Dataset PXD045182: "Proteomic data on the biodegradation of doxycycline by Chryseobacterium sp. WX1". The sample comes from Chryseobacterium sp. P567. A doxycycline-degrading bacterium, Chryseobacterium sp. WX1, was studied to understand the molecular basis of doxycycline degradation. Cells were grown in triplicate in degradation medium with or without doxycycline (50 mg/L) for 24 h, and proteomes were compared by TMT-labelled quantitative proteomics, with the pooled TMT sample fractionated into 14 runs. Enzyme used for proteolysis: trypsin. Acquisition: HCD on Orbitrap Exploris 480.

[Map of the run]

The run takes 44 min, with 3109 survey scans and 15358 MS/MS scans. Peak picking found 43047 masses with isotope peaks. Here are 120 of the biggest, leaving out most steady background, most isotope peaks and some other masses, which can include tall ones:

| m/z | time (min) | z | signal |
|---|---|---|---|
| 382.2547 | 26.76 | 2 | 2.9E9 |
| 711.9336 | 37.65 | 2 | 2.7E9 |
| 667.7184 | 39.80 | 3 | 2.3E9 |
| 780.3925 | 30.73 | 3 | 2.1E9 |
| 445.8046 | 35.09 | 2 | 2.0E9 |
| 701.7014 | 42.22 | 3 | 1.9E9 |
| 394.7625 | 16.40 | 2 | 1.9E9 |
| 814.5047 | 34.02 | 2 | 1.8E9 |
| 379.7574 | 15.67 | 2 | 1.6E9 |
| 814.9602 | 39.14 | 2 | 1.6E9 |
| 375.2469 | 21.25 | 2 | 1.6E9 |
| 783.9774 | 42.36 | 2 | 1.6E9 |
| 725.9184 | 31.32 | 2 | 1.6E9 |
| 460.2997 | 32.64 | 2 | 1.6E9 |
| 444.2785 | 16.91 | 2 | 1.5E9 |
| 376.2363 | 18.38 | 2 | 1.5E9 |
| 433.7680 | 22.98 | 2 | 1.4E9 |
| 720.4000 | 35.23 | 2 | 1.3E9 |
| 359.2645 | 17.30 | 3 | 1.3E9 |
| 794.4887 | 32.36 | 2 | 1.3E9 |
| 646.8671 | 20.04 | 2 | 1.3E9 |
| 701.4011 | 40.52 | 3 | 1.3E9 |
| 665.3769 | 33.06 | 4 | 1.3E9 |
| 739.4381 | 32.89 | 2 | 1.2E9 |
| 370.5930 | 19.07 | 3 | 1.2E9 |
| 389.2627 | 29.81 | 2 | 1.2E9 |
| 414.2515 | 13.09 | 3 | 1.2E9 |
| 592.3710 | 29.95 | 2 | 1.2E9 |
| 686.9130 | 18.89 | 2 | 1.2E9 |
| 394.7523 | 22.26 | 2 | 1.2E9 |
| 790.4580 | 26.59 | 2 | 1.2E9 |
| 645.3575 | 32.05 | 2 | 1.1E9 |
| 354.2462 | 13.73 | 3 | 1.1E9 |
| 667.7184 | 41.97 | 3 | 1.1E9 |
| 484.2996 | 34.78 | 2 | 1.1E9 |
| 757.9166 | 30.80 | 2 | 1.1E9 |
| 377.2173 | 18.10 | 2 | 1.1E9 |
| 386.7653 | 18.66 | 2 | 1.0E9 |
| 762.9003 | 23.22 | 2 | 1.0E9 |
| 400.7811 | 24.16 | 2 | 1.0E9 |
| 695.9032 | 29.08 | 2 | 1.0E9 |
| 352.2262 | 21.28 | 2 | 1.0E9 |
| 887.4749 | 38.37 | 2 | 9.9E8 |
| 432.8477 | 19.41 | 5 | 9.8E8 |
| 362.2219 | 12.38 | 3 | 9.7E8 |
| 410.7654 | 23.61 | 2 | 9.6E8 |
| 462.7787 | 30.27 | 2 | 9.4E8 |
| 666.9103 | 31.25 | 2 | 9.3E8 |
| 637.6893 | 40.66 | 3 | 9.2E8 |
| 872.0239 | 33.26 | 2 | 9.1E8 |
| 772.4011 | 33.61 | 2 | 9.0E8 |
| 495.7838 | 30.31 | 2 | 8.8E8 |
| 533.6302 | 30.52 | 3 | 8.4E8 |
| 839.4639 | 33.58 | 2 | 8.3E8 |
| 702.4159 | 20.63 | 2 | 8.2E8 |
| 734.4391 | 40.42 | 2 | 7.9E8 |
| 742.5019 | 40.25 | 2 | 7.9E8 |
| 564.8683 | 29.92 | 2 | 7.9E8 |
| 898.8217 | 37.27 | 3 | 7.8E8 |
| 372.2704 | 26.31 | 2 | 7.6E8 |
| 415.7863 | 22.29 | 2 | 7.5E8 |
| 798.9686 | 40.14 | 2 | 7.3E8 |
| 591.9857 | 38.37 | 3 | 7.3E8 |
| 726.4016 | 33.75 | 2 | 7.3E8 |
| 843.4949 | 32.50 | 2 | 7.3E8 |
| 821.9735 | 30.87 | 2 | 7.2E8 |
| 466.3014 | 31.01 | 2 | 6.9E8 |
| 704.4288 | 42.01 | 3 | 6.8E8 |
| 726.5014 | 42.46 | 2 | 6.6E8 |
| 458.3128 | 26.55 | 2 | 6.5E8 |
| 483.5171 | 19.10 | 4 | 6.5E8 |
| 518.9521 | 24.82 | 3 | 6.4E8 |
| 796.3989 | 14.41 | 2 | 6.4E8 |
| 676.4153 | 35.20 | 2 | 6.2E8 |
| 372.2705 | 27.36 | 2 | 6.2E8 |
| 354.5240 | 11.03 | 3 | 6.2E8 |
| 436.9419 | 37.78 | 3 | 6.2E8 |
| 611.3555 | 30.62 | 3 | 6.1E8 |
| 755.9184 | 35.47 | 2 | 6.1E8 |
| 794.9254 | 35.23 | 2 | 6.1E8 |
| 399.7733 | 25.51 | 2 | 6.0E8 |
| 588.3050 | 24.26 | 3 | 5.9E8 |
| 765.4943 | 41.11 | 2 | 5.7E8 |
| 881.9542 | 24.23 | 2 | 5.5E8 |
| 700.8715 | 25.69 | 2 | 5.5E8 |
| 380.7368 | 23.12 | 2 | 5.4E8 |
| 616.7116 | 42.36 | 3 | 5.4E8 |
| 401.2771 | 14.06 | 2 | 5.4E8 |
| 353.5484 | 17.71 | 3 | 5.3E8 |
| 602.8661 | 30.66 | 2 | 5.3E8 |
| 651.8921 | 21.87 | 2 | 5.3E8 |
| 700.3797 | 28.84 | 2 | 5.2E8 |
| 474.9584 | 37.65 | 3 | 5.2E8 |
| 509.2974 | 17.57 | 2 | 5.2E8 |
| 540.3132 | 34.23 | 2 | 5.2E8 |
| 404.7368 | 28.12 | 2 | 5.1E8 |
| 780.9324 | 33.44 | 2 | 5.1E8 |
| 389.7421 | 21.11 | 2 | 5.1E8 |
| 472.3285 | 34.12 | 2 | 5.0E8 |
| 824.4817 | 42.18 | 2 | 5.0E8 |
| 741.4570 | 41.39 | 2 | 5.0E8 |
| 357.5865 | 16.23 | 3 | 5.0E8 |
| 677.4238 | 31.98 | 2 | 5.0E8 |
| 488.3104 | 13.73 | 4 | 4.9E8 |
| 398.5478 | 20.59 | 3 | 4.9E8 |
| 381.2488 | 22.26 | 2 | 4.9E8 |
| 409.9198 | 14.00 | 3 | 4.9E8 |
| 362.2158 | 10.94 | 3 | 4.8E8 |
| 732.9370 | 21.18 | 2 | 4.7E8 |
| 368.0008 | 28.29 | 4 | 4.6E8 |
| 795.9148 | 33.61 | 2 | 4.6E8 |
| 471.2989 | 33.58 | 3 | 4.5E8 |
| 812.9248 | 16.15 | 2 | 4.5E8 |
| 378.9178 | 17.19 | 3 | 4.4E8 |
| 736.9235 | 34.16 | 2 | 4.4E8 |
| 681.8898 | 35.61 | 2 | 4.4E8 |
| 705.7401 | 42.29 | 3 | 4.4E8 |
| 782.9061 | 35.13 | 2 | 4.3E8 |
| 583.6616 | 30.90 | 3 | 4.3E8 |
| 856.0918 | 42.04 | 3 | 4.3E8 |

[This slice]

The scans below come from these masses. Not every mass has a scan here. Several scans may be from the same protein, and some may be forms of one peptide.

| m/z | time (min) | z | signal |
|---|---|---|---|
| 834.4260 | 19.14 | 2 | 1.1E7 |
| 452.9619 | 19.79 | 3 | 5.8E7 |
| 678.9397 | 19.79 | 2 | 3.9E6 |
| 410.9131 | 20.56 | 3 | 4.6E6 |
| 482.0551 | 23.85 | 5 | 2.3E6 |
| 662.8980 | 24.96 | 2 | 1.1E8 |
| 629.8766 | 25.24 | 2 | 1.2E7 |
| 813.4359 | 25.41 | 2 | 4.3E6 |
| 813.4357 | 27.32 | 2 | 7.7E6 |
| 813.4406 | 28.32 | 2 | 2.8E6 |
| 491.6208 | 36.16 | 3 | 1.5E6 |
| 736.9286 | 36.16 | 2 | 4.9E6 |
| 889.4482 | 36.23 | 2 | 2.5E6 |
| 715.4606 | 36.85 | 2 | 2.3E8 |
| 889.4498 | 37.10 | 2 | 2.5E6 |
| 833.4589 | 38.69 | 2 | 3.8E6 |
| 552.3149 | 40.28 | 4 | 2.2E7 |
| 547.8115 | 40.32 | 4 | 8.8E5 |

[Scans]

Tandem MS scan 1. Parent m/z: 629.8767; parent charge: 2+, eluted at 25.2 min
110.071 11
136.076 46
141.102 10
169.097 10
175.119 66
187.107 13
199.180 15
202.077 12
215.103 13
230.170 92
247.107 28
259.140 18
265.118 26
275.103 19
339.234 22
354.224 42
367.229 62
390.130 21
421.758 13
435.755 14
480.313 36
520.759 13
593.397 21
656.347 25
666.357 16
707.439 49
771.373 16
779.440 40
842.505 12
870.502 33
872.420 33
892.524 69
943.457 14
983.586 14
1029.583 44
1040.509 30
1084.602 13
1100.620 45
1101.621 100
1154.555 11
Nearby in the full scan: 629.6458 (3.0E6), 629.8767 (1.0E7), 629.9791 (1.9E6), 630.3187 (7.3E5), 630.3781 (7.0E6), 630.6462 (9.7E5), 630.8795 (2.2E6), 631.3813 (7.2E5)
Best hit: (tmt)-HIINYLTR
Match probability: 0.99
Next best: -
Annotation: 175.12 y1 | 666.36 y5 | 779.44 y6 | 892.52 y7 | 367.23 b1 | 480.31 b2 | 593.40 b3 | 707.44 b4 | 354.22 b4^2+ | 870.50 b5 | 435.76 b5^2+ | 983.59 b6 | 259.14 y2-NH3 | 339.23 a1 | 842.51 a5 | 110.07 Imm-H | 136.08 Imm-Y | 230.17 intact tag

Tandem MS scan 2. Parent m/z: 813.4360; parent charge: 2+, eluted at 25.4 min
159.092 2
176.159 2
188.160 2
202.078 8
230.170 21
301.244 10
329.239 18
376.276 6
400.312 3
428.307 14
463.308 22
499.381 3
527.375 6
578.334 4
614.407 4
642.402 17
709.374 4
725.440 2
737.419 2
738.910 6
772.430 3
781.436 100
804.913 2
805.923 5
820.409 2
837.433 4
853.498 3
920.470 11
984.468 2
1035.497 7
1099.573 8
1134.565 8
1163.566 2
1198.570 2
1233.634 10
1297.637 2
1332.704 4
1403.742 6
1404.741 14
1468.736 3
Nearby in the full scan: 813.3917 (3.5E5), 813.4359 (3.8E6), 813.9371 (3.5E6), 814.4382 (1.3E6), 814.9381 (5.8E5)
Best hit: (tmt)-VVVDM(ox)QMDSK(tmt)
Match probability: 0.99
Next best: -
Annotation: 376.28 y1 | 463.31 y2 | 578.33 y3 | 709.37 y4 | 837.43 y5 | 984.47 y6 | 1198.57 y8 | 1297.64 y9 | 329.24 b1 | 428.31 b2 | 527.38 b3 | 642.40 b4 | 1163.57 b8 | 820.41 y5-NH3 | 920.47 y6-CH4SO | 1035.50 y7-CH4SO | 1134.57 y8-CH4SO | 1233.63 y9-CH4SO | 725.44 b5-CH4SO | 853.50 b6-CH4SO | 301.24 a1 | 400.31 a2 | 499.38 a3 | 614.41 a4 | 781.44 prec-CH4SO^2+ | 230.17 intact tag

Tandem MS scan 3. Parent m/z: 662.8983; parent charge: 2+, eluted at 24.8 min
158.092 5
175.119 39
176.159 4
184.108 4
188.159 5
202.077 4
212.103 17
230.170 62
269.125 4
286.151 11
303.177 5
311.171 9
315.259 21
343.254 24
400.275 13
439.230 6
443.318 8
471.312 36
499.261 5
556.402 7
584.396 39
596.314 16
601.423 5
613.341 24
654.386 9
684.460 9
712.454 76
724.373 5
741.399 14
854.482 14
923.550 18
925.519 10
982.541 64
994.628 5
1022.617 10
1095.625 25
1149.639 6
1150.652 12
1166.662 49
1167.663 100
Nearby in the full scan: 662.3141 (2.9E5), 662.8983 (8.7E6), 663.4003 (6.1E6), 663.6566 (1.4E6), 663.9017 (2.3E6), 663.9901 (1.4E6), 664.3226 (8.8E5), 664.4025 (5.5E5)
Best hit: (tmt)-LGAIQPNVQR
Match probability: 0.99
Next best: -
Annotation: 175.12 y1 | 303.18 y2 | 613.34 y5 | 741.40 y6 | 854.48 y7 | 925.52 y8 | 982.54 y9 | 343.25 b1 | 400.28 b2 | 471.31 b3 | 584.40 b4 | 712.45 b5 | 923.55 b7 | 1022.62 b8 | 158.09 y1-NH3 | 286.15 y2-NH3 | 499.26 y4-NH3 | 596.31 y5-NH3 | 724.37 y6-NH3 | 315.26 a1 | 443.32 a3 | 556.40 a4 | 684.46 a5 | 994.63 a8 | 654.39 prec-NH3^2+ | 184.11 int(PN-CO) | 212.10 int(PN) | 311.17 int(PNV) | 439.23 int(QPNV) | 230.17 intact tag

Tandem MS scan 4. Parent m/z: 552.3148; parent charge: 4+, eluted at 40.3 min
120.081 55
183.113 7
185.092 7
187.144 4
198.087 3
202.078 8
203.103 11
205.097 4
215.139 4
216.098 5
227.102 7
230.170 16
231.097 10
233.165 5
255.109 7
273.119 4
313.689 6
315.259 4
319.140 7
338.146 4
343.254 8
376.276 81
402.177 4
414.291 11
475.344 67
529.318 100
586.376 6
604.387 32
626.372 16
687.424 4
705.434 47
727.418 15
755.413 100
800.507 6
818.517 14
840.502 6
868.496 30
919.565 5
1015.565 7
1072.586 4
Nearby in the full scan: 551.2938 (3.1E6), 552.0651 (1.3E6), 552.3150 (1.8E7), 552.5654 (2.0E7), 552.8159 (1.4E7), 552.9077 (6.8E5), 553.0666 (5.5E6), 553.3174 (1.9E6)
Best hit: (tmt)-LADPEIFGNTTLTEVK(tmt)
Match probability: 0.50
Next best: (tmt)-LADPELFGNTTLTEVK(tmt) (0.50)
Mass alone cannot separate the I and L versions.
Annotation for the leading candidate: 376.28 y1 | 475.34 y2 | 604.39 y3 | 705.43 y4 | 818.52 y5 | 919.57 y6 | 343.25 b1 | 414.29 b2 | 529.32 b3 | 626.37 b4 | 755.41 b5 | 868.50 b6 | 1015.57 b7 | 1072.59 b8 | 586.38 y3-H2O | 687.42 y4-H2O | 800.51 y5-H2O | 315.26 a1 | 727.42 a5 | 840.50 a6 | 185.09 int(TT-H2O) | 187.14 int(TL-CO) | 198.09 int(NT-H2O) | 203.10 int(TT) | 205.10 int(FG) | 215.14 int(TL) | 216.10 int(NT) | 227.10 int(PE) | 231.10 int(TE) | 255.11 int(GNT-H2O) | 273.12 int(GNT) | 319.14 int(FGN) | 120.08 Imm-F | 230.17 intact tag

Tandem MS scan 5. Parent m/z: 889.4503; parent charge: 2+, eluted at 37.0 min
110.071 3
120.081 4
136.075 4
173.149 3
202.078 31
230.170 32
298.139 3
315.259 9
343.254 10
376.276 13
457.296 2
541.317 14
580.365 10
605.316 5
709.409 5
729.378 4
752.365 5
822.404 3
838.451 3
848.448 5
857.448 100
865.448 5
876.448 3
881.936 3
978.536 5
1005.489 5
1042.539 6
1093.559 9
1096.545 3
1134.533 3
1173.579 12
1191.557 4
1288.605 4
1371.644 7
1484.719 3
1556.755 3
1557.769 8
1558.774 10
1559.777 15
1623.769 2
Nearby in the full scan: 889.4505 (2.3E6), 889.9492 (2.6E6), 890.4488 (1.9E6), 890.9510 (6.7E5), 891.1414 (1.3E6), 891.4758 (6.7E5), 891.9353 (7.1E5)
Best hit: (tmt)-LM(ox)DMGFEEGFK(tmt)
Match probability: 0.75
Next best: (tmt)-M(ox)LDMGFEEGFK(tmt) (0.20)
The evidence is split between these peptides.
Annotation for the leading candidate: 376.28 y1 | 580.37 y3 | 709.41 y4 | 838.45 y5 | 1042.54 y7 | 1173.58 y8 | 1288.61 y9 | 343.25 b1 | 605.32 b3 | 1371.64 y10-CH4SO | 541.32 b3-CH4SO | 729.38 b5-CH4SO | 876.45 b6-CH4SO | 1005.49 b7-CH4SO | 1134.53 b8-CH4SO | 1191.56 b9-CH4SO | 315.26 a1 | 857.45 prec-CH4SO^2+ | 120.08 Imm-F | 230.17 intact tag

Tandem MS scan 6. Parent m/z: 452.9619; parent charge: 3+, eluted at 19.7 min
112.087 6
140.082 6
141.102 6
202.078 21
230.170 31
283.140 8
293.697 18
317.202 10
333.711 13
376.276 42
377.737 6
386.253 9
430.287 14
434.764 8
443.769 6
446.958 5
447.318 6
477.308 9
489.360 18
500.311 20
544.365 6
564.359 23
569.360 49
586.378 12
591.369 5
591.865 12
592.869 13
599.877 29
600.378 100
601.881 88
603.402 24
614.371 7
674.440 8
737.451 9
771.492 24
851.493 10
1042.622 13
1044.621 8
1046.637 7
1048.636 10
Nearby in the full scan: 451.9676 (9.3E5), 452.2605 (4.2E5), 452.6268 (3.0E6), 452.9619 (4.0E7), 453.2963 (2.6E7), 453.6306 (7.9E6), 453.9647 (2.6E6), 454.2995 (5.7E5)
Best hit: (tmt)-SLRPANIK(tmt)
Match probability: 0.99
Next best: -
Annotation: 376.28 y1 | 489.36 y2 | 603.40 y3 | 674.44 y4 | 771.49 y5 | 386.25 y5^2+ | 317.20 b1 | 430.29 b2 | 293.70 b3^2+ | 434.76 b6^2+ | 569.36 b3-NH3 | 333.71 b4-NH3^2+ | 737.45 b5-NH3 | 851.49 b6-NH3 | 446.96 prec-H2O^3+ | 283.14 int(PAN) | 112.09 Imm-R-NH3 | 230.17 intact tag

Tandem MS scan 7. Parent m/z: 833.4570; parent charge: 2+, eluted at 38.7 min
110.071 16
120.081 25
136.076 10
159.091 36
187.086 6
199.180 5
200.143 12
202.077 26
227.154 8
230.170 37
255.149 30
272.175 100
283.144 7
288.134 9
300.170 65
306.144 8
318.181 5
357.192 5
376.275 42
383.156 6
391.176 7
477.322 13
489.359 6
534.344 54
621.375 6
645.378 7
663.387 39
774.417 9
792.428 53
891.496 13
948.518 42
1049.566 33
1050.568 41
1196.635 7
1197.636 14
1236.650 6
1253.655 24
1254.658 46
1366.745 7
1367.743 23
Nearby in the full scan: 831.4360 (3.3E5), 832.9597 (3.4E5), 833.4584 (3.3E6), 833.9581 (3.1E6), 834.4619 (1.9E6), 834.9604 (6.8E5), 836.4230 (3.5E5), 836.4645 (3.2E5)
Best hit: WLIGFTGVEEGTK(tmt)
Match probability: 0.99
Next best: -
Annotation: 376.28 y1 | 477.32 y2 | 534.34 y3 | 663.39 y4 | 792.43 y5 | 891.50 y6 | 948.52 y7 | 1049.57 y8 | 1196.64 y9 | 1253.66 y10 | 1366.75 y11 | 300.17 b2 | 645.38 y4-H2O | 774.42 y5-H2O | 272.18 a2 | 288.13 int(GFT-H2O) | 306.14 int(GFT) | 318.18 int(IGF) | 120.08 Imm-F | 159.09 Imm-W | 230.17 intact tag | 1050.57 y8 13C

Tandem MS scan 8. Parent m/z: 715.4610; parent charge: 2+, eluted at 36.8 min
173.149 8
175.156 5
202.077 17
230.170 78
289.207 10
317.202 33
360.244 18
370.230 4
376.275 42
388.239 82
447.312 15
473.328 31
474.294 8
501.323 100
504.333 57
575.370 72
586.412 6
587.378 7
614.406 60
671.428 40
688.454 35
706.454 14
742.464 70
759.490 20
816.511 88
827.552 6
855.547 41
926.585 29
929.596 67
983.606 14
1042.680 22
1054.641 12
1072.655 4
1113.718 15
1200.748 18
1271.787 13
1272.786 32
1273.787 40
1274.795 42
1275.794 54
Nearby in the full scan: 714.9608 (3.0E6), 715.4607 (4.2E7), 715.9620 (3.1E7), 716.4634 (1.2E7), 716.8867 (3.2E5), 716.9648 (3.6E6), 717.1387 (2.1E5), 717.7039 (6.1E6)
Best hit: (tmt)-SAILGAIAGAK(tmt)
Match probability: 0.99
Next best: -
Annotation: 376.28 y1 | 447.31 y2 | 504.33 y3 | 575.37 y4 | 688.45 y5 | 759.49 y6 | 816.51 y7 | 929.60 y8 | 1042.68 y9 | 1113.72 y10 | 317.20 b1 | 388.24 b2 | 501.32 b3 | 614.41 b4 | 671.43 b5 | 742.46 b6 | 855.55 b7 | 926.59 b8 | 983.61 b9 | 1054.64 b10 | 370.23 b2-H2O | 289.21 a1 | 360.24 a2 | 473.33 a3 | 586.41 a4 | 827.55 a7 | 706.45 prec-H2O^2+ | 230.17 intact tag

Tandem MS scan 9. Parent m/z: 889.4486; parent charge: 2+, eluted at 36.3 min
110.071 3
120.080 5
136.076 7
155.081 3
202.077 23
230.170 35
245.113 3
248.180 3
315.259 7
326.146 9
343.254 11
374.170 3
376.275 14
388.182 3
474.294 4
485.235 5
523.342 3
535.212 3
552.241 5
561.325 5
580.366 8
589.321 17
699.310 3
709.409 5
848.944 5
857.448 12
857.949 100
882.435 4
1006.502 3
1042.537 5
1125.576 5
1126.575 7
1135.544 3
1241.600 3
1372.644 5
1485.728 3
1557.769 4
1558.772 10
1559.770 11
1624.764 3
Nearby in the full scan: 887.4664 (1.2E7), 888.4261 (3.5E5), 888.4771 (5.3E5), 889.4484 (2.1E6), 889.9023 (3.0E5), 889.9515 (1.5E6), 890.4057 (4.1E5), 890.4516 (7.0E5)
Best hit: (tmt)-LMDM(ox)GFEEGFK(tmt)
Match probability: 0.90
Next best: (tmt)-MLDM(ox)GFEEGFK(tmt) (0.10)
The evidence is split between these peptides.
Annotation for the leading candidate: 376.28 y1 | 523.34 y2 | 580.37 y3 | 709.41 y4 | 1042.54 y7 | 343.25 b1 | 474.29 b2 | 589.32 b3 | 1125.58 y8-CH4SO | 315.26 a1 | 561.33 a3 | 857.45 prec-CH4SO^2+ | 120.08 Imm-F | 230.17 intact tag | 1126.58 y8-CH4SO 13C

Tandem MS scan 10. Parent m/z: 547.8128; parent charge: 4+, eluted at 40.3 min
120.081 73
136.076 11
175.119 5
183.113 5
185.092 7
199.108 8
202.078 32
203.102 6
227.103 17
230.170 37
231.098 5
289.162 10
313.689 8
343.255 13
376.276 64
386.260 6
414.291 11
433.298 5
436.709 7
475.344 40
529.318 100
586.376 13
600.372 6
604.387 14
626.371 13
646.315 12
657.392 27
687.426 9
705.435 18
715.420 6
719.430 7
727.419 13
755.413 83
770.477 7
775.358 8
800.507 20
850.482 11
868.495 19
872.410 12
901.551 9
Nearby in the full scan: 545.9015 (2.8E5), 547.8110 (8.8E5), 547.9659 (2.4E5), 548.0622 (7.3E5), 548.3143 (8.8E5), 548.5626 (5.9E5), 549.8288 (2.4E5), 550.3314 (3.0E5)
Best hit: (tmt)-LADPEIFGNTT(-h2o)LTEVK(tmt)
Match probability: 0.35
Next best: (tmt)-LADPEIFGNTTLT(-h2o)EVK(tmt) (0.15); (tmt)-LADPELFGNTTLT(-h2o)EVK(tmt) (0.15); (tmt)-LADPEIFGNT(-h2o)TLTEVK(tmt) (0.10); other (0.25)
Annotation for the leading candidate: 376.28 y1 | 475.34 y2 | 604.39 y3 | 705.44 y4 | 901.55 y6 | 343.26 b1 | 414.29 b2 | 529.32 b3 | 626.37 b4 | 755.41 b5 | 868.50 b6 | 586.38 y3-H2O | 687.43 y4-H2O | 800.51 y5-H2O | 850.48 b6-H2O | 727.42 a5 | 185.09 int(TT(-h2o)) | 199.11 int(PE-CO) | 203.10 int(TE-CO) | 227.10 int(PE) | 231.10 int(TE) | 120.08 Imm-F | 230.17 intact tag

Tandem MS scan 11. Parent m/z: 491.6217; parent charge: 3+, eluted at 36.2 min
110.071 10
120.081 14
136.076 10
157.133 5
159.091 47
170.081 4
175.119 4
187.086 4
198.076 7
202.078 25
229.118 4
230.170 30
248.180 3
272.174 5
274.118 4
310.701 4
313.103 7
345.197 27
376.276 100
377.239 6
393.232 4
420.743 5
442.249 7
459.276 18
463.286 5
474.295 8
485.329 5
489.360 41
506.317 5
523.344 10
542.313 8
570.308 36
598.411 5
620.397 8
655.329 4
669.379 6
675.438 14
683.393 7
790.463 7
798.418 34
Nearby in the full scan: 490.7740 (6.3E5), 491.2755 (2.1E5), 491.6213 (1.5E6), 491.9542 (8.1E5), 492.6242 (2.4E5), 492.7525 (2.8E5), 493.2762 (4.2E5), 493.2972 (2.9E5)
Best hit: (tmt)-DPQLDWIK(tmt)
Match probability: 0.98
Next best: -
Annotation: 376.28 y1 | 489.36 y2 | 675.44 y3 | 790.46 y4 | 345.20 b1 | 442.25 b2 | 570.31 b3 | 683.39 b4 | 798.42 b5 | 542.31 a3 | 229.12 int(LD) | 159.09 Imm-W | 230.17 intact tag

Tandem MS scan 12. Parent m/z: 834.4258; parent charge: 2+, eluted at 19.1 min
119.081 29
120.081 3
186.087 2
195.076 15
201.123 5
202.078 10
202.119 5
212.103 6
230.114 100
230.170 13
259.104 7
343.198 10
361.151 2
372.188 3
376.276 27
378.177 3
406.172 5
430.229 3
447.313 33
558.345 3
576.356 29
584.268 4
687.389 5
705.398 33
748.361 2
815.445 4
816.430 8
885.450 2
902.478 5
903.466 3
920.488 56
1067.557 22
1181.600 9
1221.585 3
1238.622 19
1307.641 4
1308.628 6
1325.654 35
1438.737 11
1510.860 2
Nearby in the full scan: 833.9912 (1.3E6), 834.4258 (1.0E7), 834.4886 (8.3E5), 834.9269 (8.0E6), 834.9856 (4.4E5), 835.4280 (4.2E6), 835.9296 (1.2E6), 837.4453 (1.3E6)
Best hit: TQISGNFSQEEAK(tmt)
Match probability: 0.99
Next best: -
Annotation: 376.28 y1 | 447.31 y2 | 576.36 y3 | 705.40 y4 | 920.49 y6 | 1067.56 y7 | 1181.60 y8 | 1238.62 y9 | 1325.65 y10 | 1438.74 y11 | 230.11 b2 | 343.20 b3 | 430.23 b4 | 748.36 b7 | 558.35 y3-H2O | 687.39 y4-H2O | 815.45 y5-H2O | 816.43 y5-NH3 | 902.48 y6-H2O | 903.47 y6-NH3 | 1221.59 y9-NH3 | 1307.64 y10-H2O | 1308.63 y10-NH3 | 212.10 b2-H2O | 584.27 b6-NH3 | 202.12 a2 | 201.12 int(IS) | 259.10 int(SGN) | 372.19 int(ISGN) | 406.17 int(SGNF) | 120.08 Imm-F | 230.17 intact tag

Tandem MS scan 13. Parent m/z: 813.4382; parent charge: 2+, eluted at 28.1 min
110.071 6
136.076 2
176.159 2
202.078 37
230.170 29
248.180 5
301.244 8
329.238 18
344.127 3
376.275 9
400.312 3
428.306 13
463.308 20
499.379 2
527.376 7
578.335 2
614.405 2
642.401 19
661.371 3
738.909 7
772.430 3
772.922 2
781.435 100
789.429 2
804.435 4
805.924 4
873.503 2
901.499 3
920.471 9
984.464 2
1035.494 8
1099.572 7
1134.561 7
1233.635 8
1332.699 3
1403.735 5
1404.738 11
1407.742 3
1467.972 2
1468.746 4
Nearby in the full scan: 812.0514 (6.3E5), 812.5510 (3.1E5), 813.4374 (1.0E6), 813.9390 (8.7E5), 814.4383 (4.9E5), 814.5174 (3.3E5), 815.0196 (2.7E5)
Same precursor as scan 2, but 3 min later. A modification may sit on another residue here, which would move the fragments between the two sites. Recurring here: that scan's b1, b2, b3, b4, y1, y2, y3 and y6.
Best hit: (tmt)-VVVDMQM(ox)DSK(tmt)
Match probability: 0.75
Next best: (tmt)-VVVDM(ox)QMDSK(tmt) (0.25)
Localization is not certain.
Annotation for the leading candidate: 376.28 y1 | 463.31 y2 | 578.34 y3 | 984.46 y6 | 329.24 b1 | 428.31 b2 | 527.38 b3 | 642.40 b4 | 901.50 b6 | 661.37 y4-CH4SO | 789.43 y5-CH4SO | 920.47 y6-CH4SO | 1035.49 y7-CH4SO | 1134.56 y8-CH4SO | 1233.64 y9-CH4SO | 1099.57 b8-CH4SO | 301.24 a1 | 400.31 a2 | 499.38 a3 | 614.41 a4 | 873.50 a6 | 781.44 prec-CH4SO^2+ | 804.44 prec-H2O^2+ | 230.17 intact tag

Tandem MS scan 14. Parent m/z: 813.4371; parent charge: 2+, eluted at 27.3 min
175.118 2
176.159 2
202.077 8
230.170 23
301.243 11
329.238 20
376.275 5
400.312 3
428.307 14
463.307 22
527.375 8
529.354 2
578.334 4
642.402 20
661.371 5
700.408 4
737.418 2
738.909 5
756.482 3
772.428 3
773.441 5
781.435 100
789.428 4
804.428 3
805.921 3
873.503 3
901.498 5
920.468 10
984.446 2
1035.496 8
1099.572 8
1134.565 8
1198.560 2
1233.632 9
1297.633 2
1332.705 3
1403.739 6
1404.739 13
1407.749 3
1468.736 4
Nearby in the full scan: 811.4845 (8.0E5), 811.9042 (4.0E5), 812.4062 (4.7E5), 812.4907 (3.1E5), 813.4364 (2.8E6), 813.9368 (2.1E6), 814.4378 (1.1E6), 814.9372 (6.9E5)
The same precursor as scan 2, but 2 min later. A modification may sit on another residue here, which would move the fragments between the two sites. Shared peaks include scan 2's b2, b3, b4, y1, y2, y3, y8 and y9.
Best hit: (tmt)-VVVDMQM(ox)DSK(tmt)
Match probability: 0.98
Next best: -
Annotation: 376.28 y1 | 463.31 y2 | 578.33 y3 | 1198.56 y8 | 1297.63 y9 | 329.24 b1 | 428.31 b2 | 527.38 b3 | 642.40 b4 | 773.44 b5 | 901.50 b6 | 661.37 y4-CH4SO | 789.43 y5-CH4SO | 920.47 y6-CH4SO | 1035.50 y7-CH4SO | 1134.57 y8-CH4SO | 1233.63 y9-CH4SO | 1099.57 b8-CH4SO | 301.24 a1 | 400.31 a2 | 873.50 a6 | 781.44 prec-CH4SO^2+ | 804.43 prec-H2O^2+ | 230.17 intact tag

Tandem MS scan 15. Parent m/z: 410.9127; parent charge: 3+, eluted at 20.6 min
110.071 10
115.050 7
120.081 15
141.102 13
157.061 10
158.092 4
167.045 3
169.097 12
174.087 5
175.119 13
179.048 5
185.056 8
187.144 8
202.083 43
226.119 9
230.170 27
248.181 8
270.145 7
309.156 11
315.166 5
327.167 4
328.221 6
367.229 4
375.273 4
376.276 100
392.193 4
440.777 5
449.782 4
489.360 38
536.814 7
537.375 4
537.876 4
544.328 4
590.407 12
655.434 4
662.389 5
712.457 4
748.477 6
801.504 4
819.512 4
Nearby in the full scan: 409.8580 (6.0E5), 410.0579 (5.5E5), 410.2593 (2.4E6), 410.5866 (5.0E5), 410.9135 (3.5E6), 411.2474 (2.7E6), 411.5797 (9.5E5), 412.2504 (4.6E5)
Best hit: SNLPAGTTLK(tmt)
Match probability: 0.99
Next best: -
Annotation: 376.28 y1 | 489.36 y2 | 590.41 y3 | 748.48 y5 | 819.51 y6 | 202.08 b2 | 315.17 b3 | 801.50 y6-H2O | 449.78 y7-H2O^2+ | 185.06 b2-NH3 | 174.09 a2 | 141.10 int(PA-CO) | 169.10 int(PA) | 226.12 int(PAG) | 327.17 int(PAGT) | 230.17 intact tag

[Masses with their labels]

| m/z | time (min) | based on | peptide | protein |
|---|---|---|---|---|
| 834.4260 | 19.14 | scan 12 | TQISGNFSQEEAK(tmt) | secD |
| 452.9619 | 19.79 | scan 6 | (tmt)-SLRPANIK(tmt) | secD |
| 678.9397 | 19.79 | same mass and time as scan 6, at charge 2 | (tmt)-SLRPANIK(tmt) | secD |
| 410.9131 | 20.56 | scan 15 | SNLPAGTTLK(tmt) | secD |
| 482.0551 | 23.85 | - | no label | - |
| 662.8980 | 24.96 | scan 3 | (tmt)-LGAIQPNVQR | secD |
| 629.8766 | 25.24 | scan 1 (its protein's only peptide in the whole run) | (tmt)-HIINYLTR | mfd (rests on one peptide) |
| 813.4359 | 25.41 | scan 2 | (tmt)-VVVDM(ox)QMDSK(tmt) | secD |
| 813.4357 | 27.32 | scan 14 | (tmt)-VVVDMQM(ox)DSK(tmt) | secD |
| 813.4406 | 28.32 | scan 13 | (tmt)-VVVDMQM(ox)DSK(tmt) (site uncertain) | secD |
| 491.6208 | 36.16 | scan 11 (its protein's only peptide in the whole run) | (tmt)-DPQLDWIK(tmt) | Peptidase S41 (A0A411DMF3) (rests on one peptide) |
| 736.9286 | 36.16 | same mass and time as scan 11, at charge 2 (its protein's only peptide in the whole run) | (tmt)-DPQLDWIK(tmt) | Peptidase S41 (A0A411DMF3) (rests on one peptide) |
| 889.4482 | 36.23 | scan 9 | (tmt)-LMDM(ox)GFEEGFK(tmt) | SRPBCC domain-containing protein (A0A411DRB8) |
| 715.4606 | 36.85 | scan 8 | (tmt)-SAILGAIAGAK(tmt) | fbaA |
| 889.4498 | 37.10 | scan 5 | (tmt)-LM(ox)DMGFEEGFK(tmt) (uncertain) | SRPBCC domain-containing protein (A0A411DRB8), if the peptide is right |
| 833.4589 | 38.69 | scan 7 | WLIGFTGVEEGTK(tmt) | SRPBCC domain-containing protein (A0A411DRB8) |
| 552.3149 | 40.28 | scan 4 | (tmt)-LADPEIFGNTTLTEVK(tmt) (I or L uncertain) | secD |
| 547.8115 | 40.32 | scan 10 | (tmt)-LADPEIFGNTT(-h2o)LTEVK(tmt) (only a guess) | secD, if the peptide is right |

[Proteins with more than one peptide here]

- Scans 2, 3, 4, 6, 12, 13, 14 and 15: 6 peptides of Multifunctional fusion protein (secD, A0A411DM27, Chryseobacterium indologenes). These scans cover residues 148-163, 197-206, 309-316, 366-375, 415-427 and 747-756 of its 969 residues. Scan 10 may belong here too.
- Scans 7 and 9: 2 peptides of SRPBCC domain-containing protein (EU348_17765, A0A411DRB8, Chryseobacterium indologenes). These scans cover residues 114-126 and 142-152 of its 163 residues. Scan 5 may belong here too.